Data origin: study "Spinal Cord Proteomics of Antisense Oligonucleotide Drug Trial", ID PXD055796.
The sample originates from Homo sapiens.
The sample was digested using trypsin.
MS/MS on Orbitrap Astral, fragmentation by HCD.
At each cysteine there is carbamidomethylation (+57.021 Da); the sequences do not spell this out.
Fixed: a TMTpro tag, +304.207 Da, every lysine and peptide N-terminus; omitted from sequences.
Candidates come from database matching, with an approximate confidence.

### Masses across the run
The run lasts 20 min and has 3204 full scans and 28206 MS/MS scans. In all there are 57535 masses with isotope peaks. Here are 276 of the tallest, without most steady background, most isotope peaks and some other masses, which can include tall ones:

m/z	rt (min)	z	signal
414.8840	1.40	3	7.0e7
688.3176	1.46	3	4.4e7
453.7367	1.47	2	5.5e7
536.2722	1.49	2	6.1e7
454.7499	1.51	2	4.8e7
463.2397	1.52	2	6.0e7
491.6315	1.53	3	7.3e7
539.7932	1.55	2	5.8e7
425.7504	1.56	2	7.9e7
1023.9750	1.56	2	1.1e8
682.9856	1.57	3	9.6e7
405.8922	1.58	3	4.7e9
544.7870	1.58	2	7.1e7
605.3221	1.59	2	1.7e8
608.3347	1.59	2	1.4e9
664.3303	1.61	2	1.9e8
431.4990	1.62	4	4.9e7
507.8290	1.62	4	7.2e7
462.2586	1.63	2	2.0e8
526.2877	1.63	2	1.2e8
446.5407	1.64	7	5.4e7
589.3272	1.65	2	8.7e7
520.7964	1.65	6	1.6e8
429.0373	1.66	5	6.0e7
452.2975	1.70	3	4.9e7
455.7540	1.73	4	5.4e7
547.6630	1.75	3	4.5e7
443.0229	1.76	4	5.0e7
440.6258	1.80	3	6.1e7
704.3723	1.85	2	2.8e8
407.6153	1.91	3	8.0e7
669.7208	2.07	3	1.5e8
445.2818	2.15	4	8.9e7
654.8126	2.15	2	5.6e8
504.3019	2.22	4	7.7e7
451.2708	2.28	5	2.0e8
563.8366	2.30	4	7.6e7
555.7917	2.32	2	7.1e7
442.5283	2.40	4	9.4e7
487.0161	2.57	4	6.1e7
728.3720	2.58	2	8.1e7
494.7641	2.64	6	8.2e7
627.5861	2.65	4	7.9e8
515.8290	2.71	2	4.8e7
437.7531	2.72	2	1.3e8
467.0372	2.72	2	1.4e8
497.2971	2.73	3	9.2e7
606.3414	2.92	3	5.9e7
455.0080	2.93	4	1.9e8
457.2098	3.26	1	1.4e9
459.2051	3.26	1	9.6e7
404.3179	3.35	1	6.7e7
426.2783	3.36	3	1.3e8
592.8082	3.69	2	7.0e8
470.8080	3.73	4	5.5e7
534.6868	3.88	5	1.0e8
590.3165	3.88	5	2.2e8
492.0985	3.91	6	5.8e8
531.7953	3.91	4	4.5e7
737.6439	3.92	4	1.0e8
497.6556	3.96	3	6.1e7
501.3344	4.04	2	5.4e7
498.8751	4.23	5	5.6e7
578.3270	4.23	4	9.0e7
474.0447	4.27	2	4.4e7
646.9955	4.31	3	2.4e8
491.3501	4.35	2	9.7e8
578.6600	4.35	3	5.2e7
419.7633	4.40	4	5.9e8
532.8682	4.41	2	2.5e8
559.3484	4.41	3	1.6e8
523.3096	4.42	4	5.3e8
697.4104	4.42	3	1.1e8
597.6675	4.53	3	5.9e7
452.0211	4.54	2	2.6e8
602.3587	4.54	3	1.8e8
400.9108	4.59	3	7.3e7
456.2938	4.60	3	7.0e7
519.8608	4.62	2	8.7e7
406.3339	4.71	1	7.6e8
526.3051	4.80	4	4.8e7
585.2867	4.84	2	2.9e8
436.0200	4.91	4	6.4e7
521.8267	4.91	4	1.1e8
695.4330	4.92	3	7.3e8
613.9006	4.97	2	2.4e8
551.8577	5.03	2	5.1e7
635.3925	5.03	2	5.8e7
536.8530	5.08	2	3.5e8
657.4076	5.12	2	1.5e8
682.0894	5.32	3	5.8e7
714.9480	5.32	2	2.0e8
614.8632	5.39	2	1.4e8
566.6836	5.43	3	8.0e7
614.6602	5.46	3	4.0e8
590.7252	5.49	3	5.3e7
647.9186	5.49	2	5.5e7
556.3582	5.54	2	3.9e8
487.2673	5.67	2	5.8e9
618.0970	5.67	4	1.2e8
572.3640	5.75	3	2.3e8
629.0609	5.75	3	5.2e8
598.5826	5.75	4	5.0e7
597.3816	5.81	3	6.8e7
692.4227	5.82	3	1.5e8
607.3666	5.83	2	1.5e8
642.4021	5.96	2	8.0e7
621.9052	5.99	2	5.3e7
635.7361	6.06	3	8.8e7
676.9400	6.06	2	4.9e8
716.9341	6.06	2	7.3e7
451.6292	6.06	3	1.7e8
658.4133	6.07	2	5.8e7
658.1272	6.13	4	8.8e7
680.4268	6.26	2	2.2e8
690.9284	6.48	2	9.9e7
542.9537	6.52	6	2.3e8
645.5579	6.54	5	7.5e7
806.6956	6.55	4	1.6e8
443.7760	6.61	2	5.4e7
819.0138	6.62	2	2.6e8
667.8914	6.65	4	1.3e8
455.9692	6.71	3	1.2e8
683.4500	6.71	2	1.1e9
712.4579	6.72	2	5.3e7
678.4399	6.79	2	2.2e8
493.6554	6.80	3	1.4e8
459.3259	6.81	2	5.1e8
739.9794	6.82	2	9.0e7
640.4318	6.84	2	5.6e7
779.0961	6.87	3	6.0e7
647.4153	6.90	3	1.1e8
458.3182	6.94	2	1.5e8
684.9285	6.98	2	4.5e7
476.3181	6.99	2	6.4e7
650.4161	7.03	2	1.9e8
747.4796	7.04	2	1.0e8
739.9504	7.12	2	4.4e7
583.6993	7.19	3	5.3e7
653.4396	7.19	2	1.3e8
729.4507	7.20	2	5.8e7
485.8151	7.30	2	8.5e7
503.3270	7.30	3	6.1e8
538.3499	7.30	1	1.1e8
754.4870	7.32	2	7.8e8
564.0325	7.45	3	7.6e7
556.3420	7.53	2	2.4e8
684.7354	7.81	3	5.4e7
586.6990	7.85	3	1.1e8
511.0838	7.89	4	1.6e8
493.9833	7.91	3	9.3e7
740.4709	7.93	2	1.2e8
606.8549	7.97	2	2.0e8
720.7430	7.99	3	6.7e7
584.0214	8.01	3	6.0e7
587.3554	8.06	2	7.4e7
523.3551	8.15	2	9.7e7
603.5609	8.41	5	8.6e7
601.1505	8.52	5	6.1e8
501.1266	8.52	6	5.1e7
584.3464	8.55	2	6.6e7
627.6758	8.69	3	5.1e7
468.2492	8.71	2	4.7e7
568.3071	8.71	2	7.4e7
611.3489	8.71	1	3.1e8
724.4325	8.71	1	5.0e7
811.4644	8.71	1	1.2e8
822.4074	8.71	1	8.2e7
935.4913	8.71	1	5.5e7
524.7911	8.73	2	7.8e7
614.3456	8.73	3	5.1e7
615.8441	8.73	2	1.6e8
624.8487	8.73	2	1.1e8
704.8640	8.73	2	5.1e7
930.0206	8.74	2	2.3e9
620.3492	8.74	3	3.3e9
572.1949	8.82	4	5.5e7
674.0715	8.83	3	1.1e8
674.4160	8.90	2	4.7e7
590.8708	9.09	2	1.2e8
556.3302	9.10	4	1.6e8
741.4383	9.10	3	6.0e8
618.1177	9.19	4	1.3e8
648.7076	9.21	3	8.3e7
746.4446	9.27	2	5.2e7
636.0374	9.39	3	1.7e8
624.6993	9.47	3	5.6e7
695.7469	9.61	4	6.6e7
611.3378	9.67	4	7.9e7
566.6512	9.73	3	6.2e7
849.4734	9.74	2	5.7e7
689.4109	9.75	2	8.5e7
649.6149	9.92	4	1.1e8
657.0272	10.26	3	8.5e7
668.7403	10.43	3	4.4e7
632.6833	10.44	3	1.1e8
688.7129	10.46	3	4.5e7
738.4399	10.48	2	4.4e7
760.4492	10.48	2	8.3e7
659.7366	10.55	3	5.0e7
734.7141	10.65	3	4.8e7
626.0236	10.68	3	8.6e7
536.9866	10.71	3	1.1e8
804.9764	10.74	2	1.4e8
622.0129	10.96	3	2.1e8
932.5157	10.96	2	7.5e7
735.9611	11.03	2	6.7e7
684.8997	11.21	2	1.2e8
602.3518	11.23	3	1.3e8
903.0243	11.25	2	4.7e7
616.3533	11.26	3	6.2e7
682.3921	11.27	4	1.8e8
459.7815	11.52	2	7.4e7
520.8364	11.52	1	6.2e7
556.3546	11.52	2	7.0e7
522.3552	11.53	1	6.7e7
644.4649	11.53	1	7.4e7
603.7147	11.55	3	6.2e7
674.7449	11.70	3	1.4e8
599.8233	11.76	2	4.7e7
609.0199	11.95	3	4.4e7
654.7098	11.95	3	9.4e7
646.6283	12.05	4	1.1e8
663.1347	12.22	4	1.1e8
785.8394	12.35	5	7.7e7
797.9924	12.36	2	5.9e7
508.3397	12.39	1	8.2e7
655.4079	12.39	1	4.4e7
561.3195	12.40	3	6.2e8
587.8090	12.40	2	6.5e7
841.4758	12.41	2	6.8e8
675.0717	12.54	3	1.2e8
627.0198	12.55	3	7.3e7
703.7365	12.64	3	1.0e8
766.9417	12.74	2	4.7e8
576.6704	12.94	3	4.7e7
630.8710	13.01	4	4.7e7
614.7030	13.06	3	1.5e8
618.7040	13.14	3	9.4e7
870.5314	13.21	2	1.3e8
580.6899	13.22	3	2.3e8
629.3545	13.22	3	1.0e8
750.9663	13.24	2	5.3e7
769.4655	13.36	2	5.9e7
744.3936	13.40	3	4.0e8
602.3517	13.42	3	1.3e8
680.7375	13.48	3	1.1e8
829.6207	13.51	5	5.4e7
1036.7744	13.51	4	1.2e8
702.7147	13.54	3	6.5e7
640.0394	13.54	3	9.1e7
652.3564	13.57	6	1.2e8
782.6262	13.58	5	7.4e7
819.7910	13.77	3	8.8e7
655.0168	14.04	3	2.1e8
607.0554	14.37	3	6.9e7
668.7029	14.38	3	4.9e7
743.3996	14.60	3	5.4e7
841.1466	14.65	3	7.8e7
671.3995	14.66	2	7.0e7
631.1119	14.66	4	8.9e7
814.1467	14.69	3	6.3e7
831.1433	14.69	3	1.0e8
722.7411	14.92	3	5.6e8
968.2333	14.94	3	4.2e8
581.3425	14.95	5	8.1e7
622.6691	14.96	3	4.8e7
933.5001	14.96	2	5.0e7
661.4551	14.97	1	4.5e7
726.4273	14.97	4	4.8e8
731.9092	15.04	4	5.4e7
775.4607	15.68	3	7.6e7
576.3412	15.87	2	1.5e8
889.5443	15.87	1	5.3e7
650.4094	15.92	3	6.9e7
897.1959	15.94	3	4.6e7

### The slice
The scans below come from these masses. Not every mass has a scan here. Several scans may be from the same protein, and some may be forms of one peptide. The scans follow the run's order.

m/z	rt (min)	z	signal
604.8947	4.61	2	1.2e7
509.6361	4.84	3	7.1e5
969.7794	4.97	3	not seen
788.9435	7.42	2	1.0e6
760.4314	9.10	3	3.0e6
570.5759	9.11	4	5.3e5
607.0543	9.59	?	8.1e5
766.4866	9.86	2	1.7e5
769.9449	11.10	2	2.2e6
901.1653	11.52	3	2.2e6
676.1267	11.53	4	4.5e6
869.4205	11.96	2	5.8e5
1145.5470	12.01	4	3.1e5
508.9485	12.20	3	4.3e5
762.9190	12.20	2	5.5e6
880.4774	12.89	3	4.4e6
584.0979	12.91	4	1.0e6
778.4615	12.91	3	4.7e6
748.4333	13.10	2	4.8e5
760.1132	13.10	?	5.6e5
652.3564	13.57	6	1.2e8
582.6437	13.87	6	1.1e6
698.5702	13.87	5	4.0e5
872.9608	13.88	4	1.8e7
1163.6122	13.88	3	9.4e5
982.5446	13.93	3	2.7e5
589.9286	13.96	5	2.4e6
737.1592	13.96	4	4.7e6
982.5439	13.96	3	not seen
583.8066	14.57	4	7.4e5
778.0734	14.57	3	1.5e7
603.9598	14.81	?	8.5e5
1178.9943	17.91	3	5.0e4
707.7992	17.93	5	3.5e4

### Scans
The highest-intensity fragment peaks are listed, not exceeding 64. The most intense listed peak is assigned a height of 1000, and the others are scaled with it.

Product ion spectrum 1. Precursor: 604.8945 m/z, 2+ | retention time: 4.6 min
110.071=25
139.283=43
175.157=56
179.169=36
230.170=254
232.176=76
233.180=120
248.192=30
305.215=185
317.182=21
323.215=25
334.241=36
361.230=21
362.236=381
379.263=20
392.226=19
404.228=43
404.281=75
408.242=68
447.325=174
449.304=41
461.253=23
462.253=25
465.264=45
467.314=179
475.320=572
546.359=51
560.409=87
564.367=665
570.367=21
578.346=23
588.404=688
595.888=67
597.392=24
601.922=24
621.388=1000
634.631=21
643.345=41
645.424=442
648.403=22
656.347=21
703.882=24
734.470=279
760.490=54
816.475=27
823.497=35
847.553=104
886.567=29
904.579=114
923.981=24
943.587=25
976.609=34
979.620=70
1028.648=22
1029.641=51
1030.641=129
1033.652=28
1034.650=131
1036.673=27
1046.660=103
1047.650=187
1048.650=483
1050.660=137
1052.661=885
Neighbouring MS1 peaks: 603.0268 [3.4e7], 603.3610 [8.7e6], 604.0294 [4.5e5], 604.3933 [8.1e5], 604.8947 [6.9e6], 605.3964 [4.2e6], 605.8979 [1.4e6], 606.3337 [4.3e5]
Possible identities:
1. VAILVPHR (0.55)
Protein: Beta-1,4-galactosyltransferase 4 (B4GALT4, O60513), if the peptide is right
Marked peaks: 110.071 imm H; 305.215 cleaved tag; 404.281 b1+; 447.325 a2+; 475.320 b2+; 560.409 a3+; 588.404 b3+; 595.888 precursor-H2O++; 621.388 y5+; 734.470 y6+; 1034.650 b7+

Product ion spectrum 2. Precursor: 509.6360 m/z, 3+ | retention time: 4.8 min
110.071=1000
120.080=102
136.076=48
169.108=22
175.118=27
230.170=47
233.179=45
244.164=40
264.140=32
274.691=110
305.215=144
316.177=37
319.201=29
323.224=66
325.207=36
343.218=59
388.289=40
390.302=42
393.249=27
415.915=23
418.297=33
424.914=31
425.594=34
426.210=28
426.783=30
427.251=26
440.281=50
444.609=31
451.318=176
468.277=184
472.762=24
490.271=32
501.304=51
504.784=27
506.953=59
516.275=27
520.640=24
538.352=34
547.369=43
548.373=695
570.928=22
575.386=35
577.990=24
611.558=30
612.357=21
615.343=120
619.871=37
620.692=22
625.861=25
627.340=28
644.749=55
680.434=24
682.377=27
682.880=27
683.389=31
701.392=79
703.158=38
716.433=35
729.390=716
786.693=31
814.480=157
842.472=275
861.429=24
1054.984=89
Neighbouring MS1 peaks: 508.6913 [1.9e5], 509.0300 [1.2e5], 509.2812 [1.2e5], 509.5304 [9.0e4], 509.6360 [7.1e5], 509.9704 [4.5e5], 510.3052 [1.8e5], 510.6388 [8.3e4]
Possible identities:
1. YFNIHPK (0.99)
Protein: Pleckstrin homology domain-containing family D member 1 (PLEKHD1, A6NEE1)
Marked peaks: 110.071 imm H; 120.080 imm F; 136.076 imm Y; 274.691 y2++; 305.215 cleaved tag; 343.218 y3++; 440.281 a1+; 451.318 y1+; 468.277 b1+; 490.271 b5++; 548.373 y2+; 615.343 b2+; 701.392 a3+; 729.390 b3+; 814.480 a4+; 842.472 b4+

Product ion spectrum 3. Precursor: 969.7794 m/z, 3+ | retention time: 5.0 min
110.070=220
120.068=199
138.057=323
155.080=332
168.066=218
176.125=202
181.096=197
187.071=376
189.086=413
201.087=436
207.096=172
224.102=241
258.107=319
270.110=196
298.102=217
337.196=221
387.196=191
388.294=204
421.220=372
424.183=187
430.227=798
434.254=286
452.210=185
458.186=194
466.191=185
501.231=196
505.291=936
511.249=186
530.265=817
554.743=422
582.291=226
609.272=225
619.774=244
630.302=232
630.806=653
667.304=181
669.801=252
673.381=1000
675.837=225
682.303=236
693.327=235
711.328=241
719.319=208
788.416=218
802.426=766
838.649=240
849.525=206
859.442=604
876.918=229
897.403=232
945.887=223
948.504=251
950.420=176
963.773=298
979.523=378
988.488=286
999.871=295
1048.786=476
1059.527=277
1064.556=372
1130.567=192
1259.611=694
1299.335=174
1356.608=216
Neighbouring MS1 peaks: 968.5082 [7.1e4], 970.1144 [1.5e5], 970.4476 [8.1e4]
Possible identities:
1. EAPAEGEAAEPGSPTAAEGEAASAASSTS (0.90)
Protein: Myristoylated alanine-rich C-kinase substrate (MARCKS, P29966)
Marked peaks: 189.086 y2-H2O+; 207.096 y2+; 258.107 int AEG; 434.254 b1+; 505.291 b2+; 511.249 int PGSPTA; 673.381 b4+; 802.426 b5+; 859.442 b6+; 963.773 precursor-H2O+++; 988.488 b7+; 1059.527 b8+; 1130.567 b9+; 1259.611 b10+

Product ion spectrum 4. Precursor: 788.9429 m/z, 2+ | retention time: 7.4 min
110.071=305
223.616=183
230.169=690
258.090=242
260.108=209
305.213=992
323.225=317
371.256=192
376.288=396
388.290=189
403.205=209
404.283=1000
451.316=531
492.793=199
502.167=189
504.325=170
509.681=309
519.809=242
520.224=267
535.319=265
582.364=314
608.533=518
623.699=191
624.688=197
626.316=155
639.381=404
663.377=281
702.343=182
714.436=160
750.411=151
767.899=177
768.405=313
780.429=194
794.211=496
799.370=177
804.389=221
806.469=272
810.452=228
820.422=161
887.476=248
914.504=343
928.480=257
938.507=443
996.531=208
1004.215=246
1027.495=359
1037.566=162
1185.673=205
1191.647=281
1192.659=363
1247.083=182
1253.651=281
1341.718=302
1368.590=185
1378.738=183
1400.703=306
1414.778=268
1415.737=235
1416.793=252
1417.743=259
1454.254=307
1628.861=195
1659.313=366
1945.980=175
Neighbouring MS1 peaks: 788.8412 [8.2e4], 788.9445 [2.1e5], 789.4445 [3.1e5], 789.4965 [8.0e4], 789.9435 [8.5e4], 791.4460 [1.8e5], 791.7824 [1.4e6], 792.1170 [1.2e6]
Possible identities:
1. VMQFQGMK (0.99)
Protein: Legumain (LGMN, Q99538)
Marked peaks: 305.213 cleaved tag; 376.288 a1+; 404.283 b1+; 451.316 y1+; 535.319 b2+; 582.364 y2+; 639.381 y3+; 663.377 b3+; 750.411 y4-NH3+; 780.429 precursor-NH3++; 810.452 b4+; 914.504 y5+; 938.507 b5+

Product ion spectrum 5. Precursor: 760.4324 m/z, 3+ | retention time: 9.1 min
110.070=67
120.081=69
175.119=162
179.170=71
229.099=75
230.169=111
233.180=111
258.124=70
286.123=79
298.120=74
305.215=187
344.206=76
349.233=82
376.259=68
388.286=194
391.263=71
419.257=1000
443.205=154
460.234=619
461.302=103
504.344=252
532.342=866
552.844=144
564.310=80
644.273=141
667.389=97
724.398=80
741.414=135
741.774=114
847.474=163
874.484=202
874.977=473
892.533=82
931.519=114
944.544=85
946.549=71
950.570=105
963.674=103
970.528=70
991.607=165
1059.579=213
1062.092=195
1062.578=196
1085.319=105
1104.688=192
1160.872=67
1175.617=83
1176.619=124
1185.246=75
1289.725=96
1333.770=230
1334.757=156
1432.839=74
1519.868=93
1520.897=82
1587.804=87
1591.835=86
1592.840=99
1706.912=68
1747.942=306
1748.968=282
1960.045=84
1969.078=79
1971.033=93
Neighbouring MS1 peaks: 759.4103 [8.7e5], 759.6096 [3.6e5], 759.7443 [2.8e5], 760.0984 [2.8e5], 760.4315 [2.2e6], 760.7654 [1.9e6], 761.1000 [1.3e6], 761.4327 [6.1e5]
Possible identities:
1. NIPMSVNDIVKPGMR (0.99)
Protein: DnaJ homolog subfamily B member 4 (DNAJB4, Q9UDY4)
Marked peaks: 175.119 y1+; 229.099 int PM; 286.123 int PGM; 305.215 cleaved tag; 391.263 a1+; 419.257 b1+; 443.205 y4-NH3+; 460.234 y4+; 504.344 a2+; 532.342 b2+; 552.844 y7++; 644.273 int PMSVND; 667.389 y9++; 847.474 b5+; 874.484 y13++; 892.533 y5+; 946.549 b6+; 991.607 y6+; 1104.688 y7+; 1175.617 b8+; 1333.770 y9+; 1432.839 y10+; 1519.868 y11+; 1747.942 y13+

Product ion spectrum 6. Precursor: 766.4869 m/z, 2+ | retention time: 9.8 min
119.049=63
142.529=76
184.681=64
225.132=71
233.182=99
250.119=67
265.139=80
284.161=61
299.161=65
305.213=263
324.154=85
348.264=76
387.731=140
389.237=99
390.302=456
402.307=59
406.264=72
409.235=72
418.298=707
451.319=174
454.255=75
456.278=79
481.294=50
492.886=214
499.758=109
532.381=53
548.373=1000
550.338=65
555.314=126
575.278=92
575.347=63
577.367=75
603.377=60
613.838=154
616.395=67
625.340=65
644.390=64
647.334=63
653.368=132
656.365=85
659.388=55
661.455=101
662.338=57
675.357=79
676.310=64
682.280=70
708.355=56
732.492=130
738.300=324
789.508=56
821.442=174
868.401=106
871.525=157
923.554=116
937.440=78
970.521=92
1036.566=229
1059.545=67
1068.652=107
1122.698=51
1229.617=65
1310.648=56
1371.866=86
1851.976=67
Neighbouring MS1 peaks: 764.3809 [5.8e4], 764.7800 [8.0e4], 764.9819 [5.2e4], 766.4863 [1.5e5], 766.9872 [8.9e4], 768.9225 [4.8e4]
Possible identities:
1. LPEVQLPK (0.99)
Protein: Periaxin (PRX, Q9BXM0)
Marked peaks: 305.213 cleaved tag; 390.302 a1+; 418.298 b1+; 451.319 y1+; 548.373 y2+; 616.395 a3+; 644.390 b3+; 661.455 y3+; 789.508 y4+; 871.525 b5+

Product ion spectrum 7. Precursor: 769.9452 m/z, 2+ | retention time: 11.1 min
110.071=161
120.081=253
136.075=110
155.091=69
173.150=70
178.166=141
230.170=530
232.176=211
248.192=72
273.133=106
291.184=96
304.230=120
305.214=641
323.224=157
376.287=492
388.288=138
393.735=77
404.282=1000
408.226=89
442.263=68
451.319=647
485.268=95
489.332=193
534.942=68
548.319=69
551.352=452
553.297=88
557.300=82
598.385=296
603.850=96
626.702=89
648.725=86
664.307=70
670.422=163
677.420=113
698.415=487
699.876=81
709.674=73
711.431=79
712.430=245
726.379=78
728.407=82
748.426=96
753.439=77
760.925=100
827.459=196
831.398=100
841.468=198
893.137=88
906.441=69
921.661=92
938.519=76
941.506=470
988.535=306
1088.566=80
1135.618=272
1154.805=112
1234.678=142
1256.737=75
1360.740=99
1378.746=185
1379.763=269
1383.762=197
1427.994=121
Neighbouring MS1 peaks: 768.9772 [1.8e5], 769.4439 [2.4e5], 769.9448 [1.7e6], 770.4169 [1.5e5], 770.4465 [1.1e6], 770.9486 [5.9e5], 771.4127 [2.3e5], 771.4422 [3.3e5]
Possible identities:
1. VFFENFK (0.99)
Protein: Periaxin (PRX, Q9BXM0)
Marked peaks: 120.081 imm F; 305.214 cleaved tag; 376.287 a1+; 404.282 b1+; 451.319 y1+; 551.352 b2+; 598.385 y2+; 670.422 a3+; 698.415 b3+; 712.430 y3+; 827.459 b4+; 841.468 y4+; 941.506 b5+; 988.535 y5+; 1088.566 b6+; 1135.618 y6+

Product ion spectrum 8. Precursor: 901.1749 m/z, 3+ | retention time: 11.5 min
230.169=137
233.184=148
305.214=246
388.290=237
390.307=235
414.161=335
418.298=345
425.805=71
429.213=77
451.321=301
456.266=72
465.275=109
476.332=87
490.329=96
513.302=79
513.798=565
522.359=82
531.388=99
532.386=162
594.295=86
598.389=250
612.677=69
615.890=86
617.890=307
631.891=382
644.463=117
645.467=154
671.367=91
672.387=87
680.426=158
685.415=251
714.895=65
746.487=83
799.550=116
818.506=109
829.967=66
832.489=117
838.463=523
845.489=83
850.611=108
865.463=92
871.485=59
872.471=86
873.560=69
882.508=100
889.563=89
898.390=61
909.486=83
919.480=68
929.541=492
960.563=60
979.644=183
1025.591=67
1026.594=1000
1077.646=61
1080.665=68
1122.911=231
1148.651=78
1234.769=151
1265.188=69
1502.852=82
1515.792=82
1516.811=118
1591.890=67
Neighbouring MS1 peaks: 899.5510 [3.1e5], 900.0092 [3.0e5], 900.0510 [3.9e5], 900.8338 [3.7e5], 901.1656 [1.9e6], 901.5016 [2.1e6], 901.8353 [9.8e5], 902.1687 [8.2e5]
Possible identities:
1. LKEPWPNSDPPFSFK (0.99)
Protein: Integrin beta-4 (ITGB4, P16144)
Marked peaks: 305.214 cleaved tag; 390.307 a1+; 414.161 int PNSD; 418.298 b1+; 425.805 b2++; 429.213 int PPFS; 451.321 y1+; 456.266 y5-H2O++; 465.275 y5++; 490.329 b3++; 513.798 y6++; 598.389 y2+; 631.891 b5++; 685.415 y3+; 832.489 y4+; 838.463 b9++; 845.489 int KEPW; 929.541 y5+; 979.644 b3+; 1026.594 y6+

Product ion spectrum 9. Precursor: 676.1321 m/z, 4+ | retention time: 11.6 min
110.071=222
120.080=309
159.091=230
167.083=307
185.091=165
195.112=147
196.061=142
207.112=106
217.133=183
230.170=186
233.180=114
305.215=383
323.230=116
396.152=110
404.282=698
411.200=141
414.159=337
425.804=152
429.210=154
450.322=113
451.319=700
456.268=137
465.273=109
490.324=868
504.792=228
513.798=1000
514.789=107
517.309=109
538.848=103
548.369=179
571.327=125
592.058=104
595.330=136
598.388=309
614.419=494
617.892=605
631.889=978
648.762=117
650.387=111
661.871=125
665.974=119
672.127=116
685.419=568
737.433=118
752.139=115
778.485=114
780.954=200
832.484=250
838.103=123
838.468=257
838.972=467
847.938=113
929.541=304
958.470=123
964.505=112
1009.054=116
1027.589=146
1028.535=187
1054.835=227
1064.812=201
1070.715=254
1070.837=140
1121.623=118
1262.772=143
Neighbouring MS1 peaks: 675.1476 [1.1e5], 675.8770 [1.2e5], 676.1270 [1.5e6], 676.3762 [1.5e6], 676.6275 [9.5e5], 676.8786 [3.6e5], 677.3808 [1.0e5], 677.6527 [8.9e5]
The same neutral mass as scan 8, at another charge and at about the same time. Shared peaks include that scan's b9++, y1+, y2+, y3+, y4+, y5+, y5++ and y6++.
Possible identities:
1. LKEPWPNSDPPFSFK (0.99)
Protein: Integrin beta-4 (ITGB4, P16144)
Marked peaks: 120.080 imm F; 159.091 imm W; 195.112 int PP; 305.215 cleaved tag; 414.159 int PNSD; 425.804 b2++; 429.210 int PPFS; 451.319 y1+; 456.268 y5-H2O++; 465.273 y5++; 490.324 b3++; 504.792 y6-H2O++; 513.798 y6++; 538.848 b4++; 598.388 y2+; 631.889 b5++; 685.419 y3+; 737.433 b7++; 780.954 b8++; 832.484 y4+; 838.468 b9++; 838.972 b9++ 13C; 929.541 y5+; 1009.054 b12++; 1262.772 b5+

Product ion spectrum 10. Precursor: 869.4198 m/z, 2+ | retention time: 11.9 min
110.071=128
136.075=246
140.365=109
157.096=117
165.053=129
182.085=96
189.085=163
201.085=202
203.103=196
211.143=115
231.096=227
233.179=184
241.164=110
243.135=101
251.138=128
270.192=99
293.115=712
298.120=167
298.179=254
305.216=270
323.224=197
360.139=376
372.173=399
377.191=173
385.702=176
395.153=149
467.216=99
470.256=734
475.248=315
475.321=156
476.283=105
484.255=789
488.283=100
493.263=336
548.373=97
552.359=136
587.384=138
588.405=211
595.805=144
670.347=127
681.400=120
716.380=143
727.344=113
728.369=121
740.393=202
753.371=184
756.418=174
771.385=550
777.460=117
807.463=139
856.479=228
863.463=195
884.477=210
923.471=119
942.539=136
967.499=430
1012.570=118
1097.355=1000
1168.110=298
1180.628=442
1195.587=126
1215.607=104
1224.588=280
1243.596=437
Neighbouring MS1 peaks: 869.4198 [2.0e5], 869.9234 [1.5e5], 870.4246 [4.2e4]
Possible identities:
1. DSYTLTEELAEY (0.60)
Protein: Myelin-associated glycoprotein (MAG, P20916), if the peptide is right
Marked peaks: 136.075 imm Y; 182.085 y1+; 293.115 y2-H2O+; 305.216 cleaved tag; 670.347 b3+; 753.371 b4-H2O+; 771.385 b4+; 856.479 a5+; 884.477 b5+; 967.499 b6-H2O+; 1243.596 b8+

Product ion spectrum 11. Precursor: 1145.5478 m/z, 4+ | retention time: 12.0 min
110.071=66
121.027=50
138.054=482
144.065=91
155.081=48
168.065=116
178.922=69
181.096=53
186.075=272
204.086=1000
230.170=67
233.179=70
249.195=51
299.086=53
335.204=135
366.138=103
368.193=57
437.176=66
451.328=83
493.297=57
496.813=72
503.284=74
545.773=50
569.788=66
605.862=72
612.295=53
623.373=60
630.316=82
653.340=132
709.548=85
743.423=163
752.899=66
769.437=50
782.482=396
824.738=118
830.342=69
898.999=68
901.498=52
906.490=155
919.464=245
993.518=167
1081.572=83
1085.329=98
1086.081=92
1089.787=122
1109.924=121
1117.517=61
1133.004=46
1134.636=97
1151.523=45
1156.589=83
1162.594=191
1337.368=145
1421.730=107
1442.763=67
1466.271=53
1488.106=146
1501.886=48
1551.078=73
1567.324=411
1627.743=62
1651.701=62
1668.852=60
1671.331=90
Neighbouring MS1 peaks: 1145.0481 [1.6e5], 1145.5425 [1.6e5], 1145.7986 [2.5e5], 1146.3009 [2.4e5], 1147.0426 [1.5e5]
Possible identities:
1. HNIIPIFAVTNYSYSYYEK plus an N-glycan near 1648 Da; its composition is open, taking the precursor as the M+1 isotope peak (0.90)
Protein: Integrin beta-4 (ITGB4, P16144)
Marked peaks: 110.071 imm H; 138.054 HexNAc fragment oxonium; 144.065 HexNAc fragment oxonium; 168.065 HexNAc-2H2O oxonium; 186.075 HexNAc-H2O oxonium; 204.086 HexNAc oxonium; 335.204 b3++; 366.138 HexHexNAc oxonium; 451.328 y1+; 496.813 b6++; 569.788 y6-H2O++; 605.862 b8++; 743.423 y3+; 782.482 b4+; 906.490 y4+; 993.518 y5+; 1156.589 y6+; 1567.324 Y1++; 1668.852 Y2++

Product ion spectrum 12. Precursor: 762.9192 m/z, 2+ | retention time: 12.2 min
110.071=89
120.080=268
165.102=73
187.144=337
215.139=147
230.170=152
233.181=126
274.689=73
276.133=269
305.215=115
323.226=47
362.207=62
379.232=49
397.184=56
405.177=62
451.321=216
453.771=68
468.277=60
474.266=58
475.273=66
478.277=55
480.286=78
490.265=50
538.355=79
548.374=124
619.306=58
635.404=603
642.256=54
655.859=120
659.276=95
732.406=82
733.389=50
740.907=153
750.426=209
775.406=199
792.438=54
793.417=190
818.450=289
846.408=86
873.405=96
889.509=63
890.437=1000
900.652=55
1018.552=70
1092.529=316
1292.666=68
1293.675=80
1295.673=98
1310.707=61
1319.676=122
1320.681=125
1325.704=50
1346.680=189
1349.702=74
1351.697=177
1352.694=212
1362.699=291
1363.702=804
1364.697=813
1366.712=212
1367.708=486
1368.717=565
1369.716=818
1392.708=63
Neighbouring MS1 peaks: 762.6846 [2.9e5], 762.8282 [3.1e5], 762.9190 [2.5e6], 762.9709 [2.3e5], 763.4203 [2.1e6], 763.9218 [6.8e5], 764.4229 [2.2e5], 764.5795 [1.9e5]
Possible identities:
1. TTDHMPSK (0.85)
Protein: TBC domain-containing protein kinase-like protein (TBCK, Q8TEA7)
Marked peaks: 110.071 imm H; 305.215 cleaved tag; 451.321 y1+; 538.355 y2+; 635.404 y3+; 890.437 b5+

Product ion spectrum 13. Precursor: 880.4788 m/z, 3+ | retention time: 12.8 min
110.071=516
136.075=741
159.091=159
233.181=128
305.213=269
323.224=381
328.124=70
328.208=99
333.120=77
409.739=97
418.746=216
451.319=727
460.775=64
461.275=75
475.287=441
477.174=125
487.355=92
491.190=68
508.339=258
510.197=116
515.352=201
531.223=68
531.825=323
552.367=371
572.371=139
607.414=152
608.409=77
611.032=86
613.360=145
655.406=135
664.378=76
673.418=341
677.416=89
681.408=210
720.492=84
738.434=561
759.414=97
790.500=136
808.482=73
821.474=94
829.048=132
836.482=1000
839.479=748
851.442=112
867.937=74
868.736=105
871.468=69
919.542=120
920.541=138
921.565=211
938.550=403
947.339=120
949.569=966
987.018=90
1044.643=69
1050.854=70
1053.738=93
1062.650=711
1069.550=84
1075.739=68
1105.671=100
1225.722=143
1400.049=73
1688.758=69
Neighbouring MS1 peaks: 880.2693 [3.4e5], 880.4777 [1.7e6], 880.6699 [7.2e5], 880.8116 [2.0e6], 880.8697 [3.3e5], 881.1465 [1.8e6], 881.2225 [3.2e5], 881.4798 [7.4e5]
Possible identities:
1. PLGTYILYGSSNMVTGETK (0.99)
Protein: Synaptic vesicle membrane protein VAT-1 homolog-like (VAT1L, Q9HCJ6)
Marked peaks: 136.075 imm Y; 305.213 cleaved tag; 333.120 int SNM; 451.319 y1+; 460.775 y6-H2O++; 461.275 y6-H2O++ 13C; 487.355 a2+; 515.352 b2+; 552.367 y2+; 572.371 b3+; 655.406 b4-H2O+; 664.378 y3-NH3+; 673.418 b4+; 681.408 y3+; 738.434 y4+; 821.474 y5-H2O+; 836.482 b5+; 839.479 y5+; 920.541 y6-H2O+; 938.550 y6+; 949.569 b6+; 1044.643 b7-H2O+; 1062.650 b7+; 1225.722 b8+

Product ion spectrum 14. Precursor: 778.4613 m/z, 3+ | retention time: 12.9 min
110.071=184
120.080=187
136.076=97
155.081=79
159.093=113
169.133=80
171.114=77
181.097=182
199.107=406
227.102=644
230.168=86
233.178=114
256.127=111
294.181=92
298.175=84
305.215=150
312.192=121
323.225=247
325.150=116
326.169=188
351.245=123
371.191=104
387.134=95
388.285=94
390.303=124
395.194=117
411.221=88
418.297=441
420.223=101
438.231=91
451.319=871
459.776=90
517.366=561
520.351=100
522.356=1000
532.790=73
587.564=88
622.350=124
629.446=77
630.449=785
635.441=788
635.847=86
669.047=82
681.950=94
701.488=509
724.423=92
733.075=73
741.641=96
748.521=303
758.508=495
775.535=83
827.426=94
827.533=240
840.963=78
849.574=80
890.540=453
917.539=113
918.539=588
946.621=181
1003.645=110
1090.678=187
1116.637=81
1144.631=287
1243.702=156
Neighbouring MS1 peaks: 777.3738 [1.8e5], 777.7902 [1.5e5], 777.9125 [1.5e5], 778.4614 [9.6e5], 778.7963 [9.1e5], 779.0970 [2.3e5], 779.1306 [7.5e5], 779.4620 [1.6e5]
Possible identities:
1. IVLAGCPEVSGPTLLAK (0.99)
Protein: Trans-3-hydroxy-L-proline dehydratase (L3HYPDH, Q96EM0)
Marked peaks: 155.081 int GP; 171.114 int PT-CO; 181.097 int PT-H2O; 199.107 int PT; 227.102 int PE; 256.127 int GPT; 294.181 int PTL-H2O; 305.215 cleaved tag; 312.192 int PTL; 326.169 int PEV; 387.134 int CPE; 390.303 a1+; 418.297 b1+; 451.319 y1+; 517.366 b2+; 522.356 y2+; 630.449 b3+; 635.441 y3+; 701.488 b4+; 748.521 y4+; 758.508 b5+; 849.574 y5+; 890.540 a6+; 918.539 b6+; 946.621 y6+; 1003.645 y7+; 1090.678 y8+; 1116.637 a8+; 1144.631 b8+; 1243.702 b9+

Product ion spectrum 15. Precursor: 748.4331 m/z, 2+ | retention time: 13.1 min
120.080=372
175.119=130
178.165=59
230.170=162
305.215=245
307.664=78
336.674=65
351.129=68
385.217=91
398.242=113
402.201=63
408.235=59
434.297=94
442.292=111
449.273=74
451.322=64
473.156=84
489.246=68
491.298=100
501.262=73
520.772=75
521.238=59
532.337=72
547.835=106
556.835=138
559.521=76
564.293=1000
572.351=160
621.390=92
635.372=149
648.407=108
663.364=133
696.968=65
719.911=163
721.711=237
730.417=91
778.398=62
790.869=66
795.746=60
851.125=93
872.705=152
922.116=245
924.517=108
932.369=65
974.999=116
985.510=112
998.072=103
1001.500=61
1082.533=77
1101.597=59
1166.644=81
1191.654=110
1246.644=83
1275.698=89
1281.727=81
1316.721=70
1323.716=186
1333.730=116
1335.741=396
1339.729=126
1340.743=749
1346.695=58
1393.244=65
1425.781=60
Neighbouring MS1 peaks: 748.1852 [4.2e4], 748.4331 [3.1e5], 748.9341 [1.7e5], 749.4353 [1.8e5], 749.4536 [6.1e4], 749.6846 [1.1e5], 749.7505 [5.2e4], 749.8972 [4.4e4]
Possible identities:
1. VMLFEVANLR (0.45)
Protein: Synaptic vesicle membrane protein VAT-1 homolog-like (VAT1L, Q9HCJ6), if the peptide is right
Marked peaks: 120.080 imm F; 175.119 y1+; 305.215 cleaved tag; 385.217 y3-NH3+; 572.351 y5+; 648.407 b3+; 924.517 b5+; 1191.654 b8-NH3+

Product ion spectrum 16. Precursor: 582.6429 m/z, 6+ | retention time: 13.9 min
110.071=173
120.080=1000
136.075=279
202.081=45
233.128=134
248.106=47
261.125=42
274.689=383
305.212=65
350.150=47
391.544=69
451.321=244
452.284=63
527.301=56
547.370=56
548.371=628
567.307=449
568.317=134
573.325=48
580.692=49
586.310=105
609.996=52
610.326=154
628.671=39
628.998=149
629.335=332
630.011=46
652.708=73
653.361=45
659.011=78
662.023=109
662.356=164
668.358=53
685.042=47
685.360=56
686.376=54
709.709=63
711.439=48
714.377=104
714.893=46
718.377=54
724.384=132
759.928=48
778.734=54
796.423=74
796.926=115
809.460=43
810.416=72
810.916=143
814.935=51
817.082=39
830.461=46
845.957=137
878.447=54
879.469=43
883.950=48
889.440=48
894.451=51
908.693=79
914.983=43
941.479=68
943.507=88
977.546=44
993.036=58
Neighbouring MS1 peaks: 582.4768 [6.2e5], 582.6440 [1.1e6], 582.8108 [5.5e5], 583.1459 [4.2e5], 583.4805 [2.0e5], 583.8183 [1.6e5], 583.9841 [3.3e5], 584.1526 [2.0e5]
Possible identities:
1. FDFPDELRPAVVHGVWYFNSPYPK isolated at M+2 (0.95)
Protein: Myelin-associated glycoprotein (MAG, P20916)
Marked peaks: 110.071 imm H; 120.080 imm F; 136.075 imm Y; 202.081 int NS; 233.128 int PY-CO; 261.125 int PY; 274.689 y2++; 305.212 cleaved tag; 350.150 int WY; 451.321 y1+; 452.284 b1+; 548.371 y2+; 567.307 b2+; 609.996 b13+++; 610.326 b13+++ 13C; 628.998 b14+++; 629.335 b14+++ 13C; 662.023 b15+++; 662.356 b15+++ 13C; 686.376 a3+; 711.439 y3+; 714.377 b3+; 796.423 b11++; 796.926 b11++ 13C; 845.957 b12++; 894.451 b20+++

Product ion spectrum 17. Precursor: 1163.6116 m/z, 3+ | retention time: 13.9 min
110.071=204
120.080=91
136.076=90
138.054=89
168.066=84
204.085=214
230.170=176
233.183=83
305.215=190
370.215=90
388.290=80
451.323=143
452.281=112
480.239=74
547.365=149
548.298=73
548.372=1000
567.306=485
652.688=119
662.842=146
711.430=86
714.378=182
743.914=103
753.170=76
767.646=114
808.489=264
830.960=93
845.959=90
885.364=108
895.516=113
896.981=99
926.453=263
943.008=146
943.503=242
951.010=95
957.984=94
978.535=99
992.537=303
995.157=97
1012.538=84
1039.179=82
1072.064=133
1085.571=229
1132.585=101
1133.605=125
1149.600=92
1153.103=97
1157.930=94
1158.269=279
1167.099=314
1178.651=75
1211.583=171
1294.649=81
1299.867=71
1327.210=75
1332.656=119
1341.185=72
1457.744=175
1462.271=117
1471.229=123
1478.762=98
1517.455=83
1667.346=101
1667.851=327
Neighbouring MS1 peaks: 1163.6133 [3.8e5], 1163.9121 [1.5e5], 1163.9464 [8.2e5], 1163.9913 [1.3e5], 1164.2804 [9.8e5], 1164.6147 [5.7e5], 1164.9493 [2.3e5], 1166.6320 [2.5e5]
Possible identities:
1. FDFPDELRPAVVHGVWYFNSPYPK (0.99)
Protein: Myelin-associated glycoprotein (MAG, P20916)
Marked peaks: 110.071 imm H; 120.080 imm F; 136.076 imm Y; 305.215 cleaved tag; 451.323 y1+; 452.281 b1+; 548.372 y2+; 567.306 b2+; 662.842 b8++; 711.430 y3+; 714.378 b3+; 808.489 y4+; 845.959 b12++; 895.516 y5+; 926.453 b5+; 943.008 b14++; 943.503 b14++ 13C; 992.537 b15++; 1085.571 b16++; 1157.930 precursor-NH3+++; 1158.269 precursor-NH3+++ 13C; 1167.099 b17++; 1332.656 b20-NH3++; 1341.185 b20++; 1471.229 b22++

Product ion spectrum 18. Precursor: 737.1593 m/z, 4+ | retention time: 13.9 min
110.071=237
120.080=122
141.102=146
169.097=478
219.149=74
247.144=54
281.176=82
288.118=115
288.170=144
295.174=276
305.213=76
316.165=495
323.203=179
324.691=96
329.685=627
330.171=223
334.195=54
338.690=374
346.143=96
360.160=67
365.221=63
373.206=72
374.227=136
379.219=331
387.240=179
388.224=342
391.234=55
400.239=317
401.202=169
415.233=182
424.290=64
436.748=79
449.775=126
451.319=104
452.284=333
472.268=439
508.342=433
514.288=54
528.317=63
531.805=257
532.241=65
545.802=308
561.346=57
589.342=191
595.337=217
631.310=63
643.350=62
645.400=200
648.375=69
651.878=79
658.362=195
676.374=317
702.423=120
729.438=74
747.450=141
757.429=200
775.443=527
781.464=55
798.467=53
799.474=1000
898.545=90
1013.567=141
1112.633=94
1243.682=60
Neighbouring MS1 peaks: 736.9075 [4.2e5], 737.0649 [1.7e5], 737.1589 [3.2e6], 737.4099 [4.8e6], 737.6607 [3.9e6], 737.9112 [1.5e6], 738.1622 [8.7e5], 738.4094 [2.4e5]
Possible identities:
1. FHSVPAFVLATDLMVDVPGHGK (0.99)
Protein: Trans-3-hydroxy-L-proline dehydratase (L3HYPDH, Q96EM0)
Marked peaks: 110.071 imm H; 120.080 imm F; 141.102 int PA-CO; 169.097 int PA; 219.149 int FV-CO; 247.144 int FV; 288.118 int ATD; 295.174 b2++; 305.213 cleaved tag; 316.165 int PAF; 323.203 y3++; 329.685 b3-H2O++; 338.690 b3++; 346.143 int MVD; 360.160 int DLM; 379.219 b4-H2O++; 388.224 b4++; 400.239 y5++; 401.202 int LATD; 415.233 y9+++; 424.290 a1+; 436.748 b5++; 449.775 y6++; 451.319 y1+; 452.284 b1+; 472.268 b6++; 508.342 y2+; 528.317 int PAFVL; 545.802 b7++; 561.346 a2+; 589.342 b2+; 595.337 b8++; 645.400 y3+; 648.375 a3+; 651.878 b9++; 658.362 b3-H2O+; 676.374 b3+; 702.423 y4+; 747.450 a4+; 757.429 y19+++; 775.443 b4+; 799.474 y5+; 898.545 y6+; 1013.567 y7+; 1112.633 y8+; 1243.682 y9+

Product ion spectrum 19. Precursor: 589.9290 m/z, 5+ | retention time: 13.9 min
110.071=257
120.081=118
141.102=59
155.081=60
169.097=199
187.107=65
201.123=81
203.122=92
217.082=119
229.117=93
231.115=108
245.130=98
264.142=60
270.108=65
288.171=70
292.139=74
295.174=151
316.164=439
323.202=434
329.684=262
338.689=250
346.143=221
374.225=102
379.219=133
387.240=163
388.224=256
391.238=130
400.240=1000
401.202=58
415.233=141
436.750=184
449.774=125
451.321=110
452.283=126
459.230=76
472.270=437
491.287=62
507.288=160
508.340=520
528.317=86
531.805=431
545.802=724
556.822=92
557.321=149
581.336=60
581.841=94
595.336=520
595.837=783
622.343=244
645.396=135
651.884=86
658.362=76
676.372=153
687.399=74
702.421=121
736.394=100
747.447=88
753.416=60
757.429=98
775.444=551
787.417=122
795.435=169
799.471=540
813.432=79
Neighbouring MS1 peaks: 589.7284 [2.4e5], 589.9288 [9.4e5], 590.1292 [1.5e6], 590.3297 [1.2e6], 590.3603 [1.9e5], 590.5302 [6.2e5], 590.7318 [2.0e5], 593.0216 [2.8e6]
Same neutral mass as scan 18, in a different charge state and at about the same time. Recurring here: that scan's y3+, y3++, y4+, y5+, y5++, y6++, y9+++ and y19+++.
Possible identities:
1. FHSVPAFVLATDLMVDVPGHGK (0.99)
Protein: Trans-3-hydroxy-L-proline dehydratase (L3HYPDH, Q96EM0)
Marked peaks: 110.071 imm H; 120.081 imm F; 141.102 int PA-CO; 155.081 int PG; 169.097 int PA; 187.107 int SV; 201.123 int DL-CO; 203.122 int MV-CO; 217.082 int TD; 229.117 int DL; 231.115 int MV; 245.130 int LM; 292.139 int PGH; 295.174 b2++; 316.164 int PAF; 323.202 y3++; 329.684 b3-H2O++; 338.689 b3++; 346.143 int MVD; 379.219 b4-H2O++; 388.224 b4++; 400.240 y5++; 401.202 int LATD; 415.233 y9+++; 436.750 b5++; 449.774 y6++; 451.321 y1+; 452.283 b1+; 459.230 int DLMV; 472.270 b6++; 507.288 y7++; 508.340 y2+; 528.317 int PAFVL; 545.802 b7++; 556.822 y8++; 595.336 b8++; 622.343 y9++; 645.396 y3+; 651.884 b9++; 658.362 b3-H2O+; 676.372 b3+; 687.399 b10++; 702.421 y4+; 736.394 y11++; 747.447 a4+; 757.429 y19+++; 775.444 b4+; 795.435 b12++; 799.471 y5+; 813.432 b20+++

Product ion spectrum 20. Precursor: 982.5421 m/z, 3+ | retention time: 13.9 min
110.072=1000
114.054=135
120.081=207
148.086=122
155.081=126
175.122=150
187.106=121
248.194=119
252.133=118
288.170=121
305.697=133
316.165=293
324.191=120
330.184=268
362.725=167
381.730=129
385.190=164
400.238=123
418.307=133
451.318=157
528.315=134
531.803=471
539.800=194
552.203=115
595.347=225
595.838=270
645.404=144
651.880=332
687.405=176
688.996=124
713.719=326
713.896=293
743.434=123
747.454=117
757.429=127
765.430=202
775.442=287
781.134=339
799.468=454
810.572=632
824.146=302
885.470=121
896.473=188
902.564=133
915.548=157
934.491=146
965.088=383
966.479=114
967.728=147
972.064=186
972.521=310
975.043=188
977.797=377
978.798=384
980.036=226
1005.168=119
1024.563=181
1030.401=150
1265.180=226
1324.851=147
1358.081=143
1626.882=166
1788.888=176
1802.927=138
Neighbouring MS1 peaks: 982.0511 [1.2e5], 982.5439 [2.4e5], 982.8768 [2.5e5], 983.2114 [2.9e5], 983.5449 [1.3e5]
The same neutral mass as scan 18, in a different charge state and at about the same time. Shared peaks include scan 18's b4+, b8++, b9++, y1+, y3+, y5+ and y5++.
Possible identities:
1. FHSVPAFVLATDLMVDVPGHGK (0.90)
Protein: Trans-3-hydroxy-L-proline dehydratase (L3HYPDH, Q96EM0)
Marked peaks: 110.072 imm H; 120.081 imm F; 316.165 int PAF; 400.238 y5++; 451.318 y1+; 528.315 int PAFVL; 595.347 b8++; 645.404 y3+; 651.880 b9++; 687.405 b10++; 757.429 b4-H2O+; 775.442 b4+; 799.468 y5+; 1024.563 b16++

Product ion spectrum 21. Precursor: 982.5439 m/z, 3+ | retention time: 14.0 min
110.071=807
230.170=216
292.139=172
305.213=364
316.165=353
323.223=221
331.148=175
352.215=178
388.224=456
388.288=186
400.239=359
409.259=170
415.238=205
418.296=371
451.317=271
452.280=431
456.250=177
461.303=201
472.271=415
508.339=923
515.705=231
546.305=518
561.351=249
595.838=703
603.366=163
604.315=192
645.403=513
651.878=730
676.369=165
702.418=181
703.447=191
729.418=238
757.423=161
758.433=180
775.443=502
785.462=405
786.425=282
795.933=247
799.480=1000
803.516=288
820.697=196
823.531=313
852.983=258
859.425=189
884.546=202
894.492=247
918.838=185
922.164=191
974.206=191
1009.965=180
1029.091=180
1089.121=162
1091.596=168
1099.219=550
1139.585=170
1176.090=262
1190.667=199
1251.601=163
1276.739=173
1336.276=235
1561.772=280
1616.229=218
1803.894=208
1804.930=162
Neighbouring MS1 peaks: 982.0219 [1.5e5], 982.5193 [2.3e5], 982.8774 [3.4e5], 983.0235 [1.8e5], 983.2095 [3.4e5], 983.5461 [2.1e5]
Same neutral mass as scan 19, at another charge and at about the same time. Recurring here: that scan's b6++, b9++, y1+, y2+, y3+, y4+, y5+ and y5++.
Possible identities:
1. FHSVPAFVLATDLMVDVPGHGK (0.90)
Protein: Trans-3-hydroxy-L-proline dehydratase (L3HYPDH, Q96EM0)
Marked peaks: 110.071 imm H; 292.139 int PGH; 305.213 cleaved tag; 316.165 int PAF; 388.224 b4++; 400.239 y5++; 451.317 y1+; 452.280 b1+; 472.271 b6++; 508.339 y2+; 561.351 a2+; 645.403 y3+; 651.878 b9++; 676.369 b3+; 702.418 y4+; 757.423 b4-H2O+; 775.443 b4+; 786.425 b12-H2O++; 799.480 y5+

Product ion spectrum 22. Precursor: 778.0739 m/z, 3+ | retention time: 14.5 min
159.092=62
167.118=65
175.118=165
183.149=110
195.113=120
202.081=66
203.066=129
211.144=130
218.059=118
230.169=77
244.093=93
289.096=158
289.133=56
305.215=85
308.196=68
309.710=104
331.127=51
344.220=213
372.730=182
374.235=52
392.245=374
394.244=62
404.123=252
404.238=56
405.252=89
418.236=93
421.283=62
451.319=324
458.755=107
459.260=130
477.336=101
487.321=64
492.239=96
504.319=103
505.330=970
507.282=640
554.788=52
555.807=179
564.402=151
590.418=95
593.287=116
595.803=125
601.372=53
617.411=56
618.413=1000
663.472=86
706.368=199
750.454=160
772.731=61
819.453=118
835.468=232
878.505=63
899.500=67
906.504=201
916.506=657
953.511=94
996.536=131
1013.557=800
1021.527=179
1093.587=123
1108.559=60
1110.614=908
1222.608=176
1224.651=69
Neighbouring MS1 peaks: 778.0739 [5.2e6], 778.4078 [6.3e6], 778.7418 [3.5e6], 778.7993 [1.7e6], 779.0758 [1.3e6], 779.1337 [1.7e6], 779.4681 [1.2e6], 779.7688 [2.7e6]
Possible identities:
1. SLLCGADSNPPPLLTWMR (0.99)
Protein: Myelin-associated glycoprotein (MAG, P20916)
Marked peaks: 159.092 imm W; 167.118 int PP-CO; 175.118 y1+; 183.149 int PL-CO; 195.113 int PP; 202.081 int SN; 203.066 int DS; 211.144 int PL; 218.059 int CG; 244.093 int GAD; 289.096 int CGA; 289.133 y2-NH3+; 305.215 cleaved tag; 308.196 int PPL; 392.245 b1+; 404.123 int CGAD; 405.252 int PPPL; 421.283 int PPLL; 458.755 y7++; 477.336 a2+; 487.321 b2-H2O+; 492.239 y3+; 505.330 b2+; 507.282 y8++; 555.807 y9++; 590.418 a3+; 593.287 y4+; 618.413 b3+; 706.368 y5+; 819.453 y6+; 835.468 b5+; 878.505 a6+; 906.504 b6+; 916.506 y7+; 996.536 y8-NH3+; 1013.557 y8+; 1021.527 b7+; 1093.587 y9-NH3+; 1108.559 b8+; 1110.614 y9+; 1222.608 b9+; 1224.651 y10+

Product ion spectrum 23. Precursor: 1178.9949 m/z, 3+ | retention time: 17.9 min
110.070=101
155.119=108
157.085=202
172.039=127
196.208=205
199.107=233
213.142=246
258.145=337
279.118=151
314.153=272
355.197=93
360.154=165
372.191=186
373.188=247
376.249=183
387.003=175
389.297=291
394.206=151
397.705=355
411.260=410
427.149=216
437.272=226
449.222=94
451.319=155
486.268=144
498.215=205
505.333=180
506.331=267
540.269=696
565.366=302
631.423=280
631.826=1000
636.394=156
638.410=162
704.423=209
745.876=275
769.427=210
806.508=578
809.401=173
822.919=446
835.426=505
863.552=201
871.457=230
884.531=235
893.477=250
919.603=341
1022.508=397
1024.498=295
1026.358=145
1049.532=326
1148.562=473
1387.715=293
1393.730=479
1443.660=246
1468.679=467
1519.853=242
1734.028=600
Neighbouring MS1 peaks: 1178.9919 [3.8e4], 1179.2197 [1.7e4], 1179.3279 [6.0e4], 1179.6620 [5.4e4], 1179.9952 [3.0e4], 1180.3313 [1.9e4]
Possible identities:
1. AMEGTIDGSLINPTVIVDPFQILVAANK (0.90)
Protein: EKC/KEOPS complex subunit TPRKB (TPRKB, Q9Y3C4)
Marked peaks: 376.249 b1+; 451.319 y1+; 565.366 y2+; 636.394 y3+; 806.508 y5+; 919.603 y6+; 1022.508 b7+; 1148.562 b9-H2O+; 1519.853 y11+

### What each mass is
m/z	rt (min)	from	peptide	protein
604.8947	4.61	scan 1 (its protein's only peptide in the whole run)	VAILVPHR (uncertain)	B4GALT4, if the peptide is right (rests on one peptide)
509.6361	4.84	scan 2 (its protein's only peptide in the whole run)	YFNIHPK	PLEKHD1 (rests on one peptide)
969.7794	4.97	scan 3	EAPAEGEAAEPGSPTAAEGEAASAASSTS	MARCKS
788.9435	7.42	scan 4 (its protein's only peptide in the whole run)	VMQFQGMK	LGMN (rests on one peptide)
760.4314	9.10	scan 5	NIPMSVNDIVKPGMR	DNAJB4
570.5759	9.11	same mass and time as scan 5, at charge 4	NIPMSVNDIVKPGMR	DNAJB4
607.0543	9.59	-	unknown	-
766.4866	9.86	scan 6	LPEVQLPK	PRX
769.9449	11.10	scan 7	VFFENFK	PRX
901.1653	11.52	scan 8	LKEPWPNSDPPFSFK	ITGB4
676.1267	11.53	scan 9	LKEPWPNSDPPFSFK	ITGB4
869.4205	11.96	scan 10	DSYTLTEELAEY (uncertain)	MAG, if the peptide is right
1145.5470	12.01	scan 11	HNIIPIFAVTNYSYSYYEK carrying about 1648 Da of N-glycan of unsettled composition, taking the precursor as the M+1 isotope peak	ITGB4
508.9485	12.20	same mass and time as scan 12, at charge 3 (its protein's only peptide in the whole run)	TTDHMPSK	TBCK (rests on one peptide)
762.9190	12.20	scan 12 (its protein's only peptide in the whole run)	TTDHMPSK	TBCK (rests on one peptide)
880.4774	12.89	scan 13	PLGTYILYGSSNMVTGETK	VAT1L
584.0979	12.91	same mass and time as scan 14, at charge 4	IVLAGCPEVSGPTLLAK	L3HYPDH
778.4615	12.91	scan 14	IVLAGCPEVSGPTLLAK	L3HYPDH
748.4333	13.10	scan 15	VMLFEVANLR (only a guess)	VAT1L, if the peptide is right
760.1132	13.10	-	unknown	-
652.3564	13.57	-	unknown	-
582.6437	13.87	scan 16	FDFPDELRPAVVHGVWYFNSPYPK isolated at M+2	MAG
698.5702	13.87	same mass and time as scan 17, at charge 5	FDFPDELRPAVVHGVWYFNSPYPK	MAG
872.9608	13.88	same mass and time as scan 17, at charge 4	FDFPDELRPAVVHGVWYFNSPYPK	MAG
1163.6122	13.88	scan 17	FDFPDELRPAVVHGVWYFNSPYPK	MAG
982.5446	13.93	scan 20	FHSVPAFVLATDLMVDVPGHGK	L3HYPDH
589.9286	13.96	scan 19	FHSVPAFVLATDLMVDVPGHGK	L3HYPDH
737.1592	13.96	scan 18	FHSVPAFVLATDLMVDVPGHGK	L3HYPDH
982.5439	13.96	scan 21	FHSVPAFVLATDLMVDVPGHGK	L3HYPDH
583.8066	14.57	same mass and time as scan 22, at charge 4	SLLCGADSNPPPLLTWMR	MAG
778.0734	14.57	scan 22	SLLCGADSNPPPLLTWMR	MAG
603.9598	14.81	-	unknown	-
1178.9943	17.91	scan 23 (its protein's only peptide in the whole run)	AMEGTIDGSLINPTVIVDPFQILVAANK	TPRKB (rests on one peptide)
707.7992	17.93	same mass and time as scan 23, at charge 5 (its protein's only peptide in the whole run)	AMEGTIDGSLINPTVIVDPFQILVAANK	TPRKB (rests on one peptide)

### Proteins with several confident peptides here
- Scans 6 and 7: 2 peptides of Periaxin (PRX, Q9BXM0). These scans cover residues 70-76 and 543-550 of its 1461 residues.
- Scans 8, 9 and 11: 2 peptides of Integrin beta-4 (ITGB4, P16144). These scans cover residues 190-204 and 317-335 of its 1822 residues.
- Scans 14, 18, 19, 20 and 21: 2 peptides of Trans-3-hydroxy-L-proline dehydratase (L3HYPDH, Q96EM0). These scans cover residues 34-50 and 159-180 of its 354 residues.
- Scans 16, 17 and 22: 2 peptides of Myelin-associated glycoprotein (MAG, P20916). These scans cover residues 44-67 and 258-275 of its 626 residues. Scan 10 may belong here too.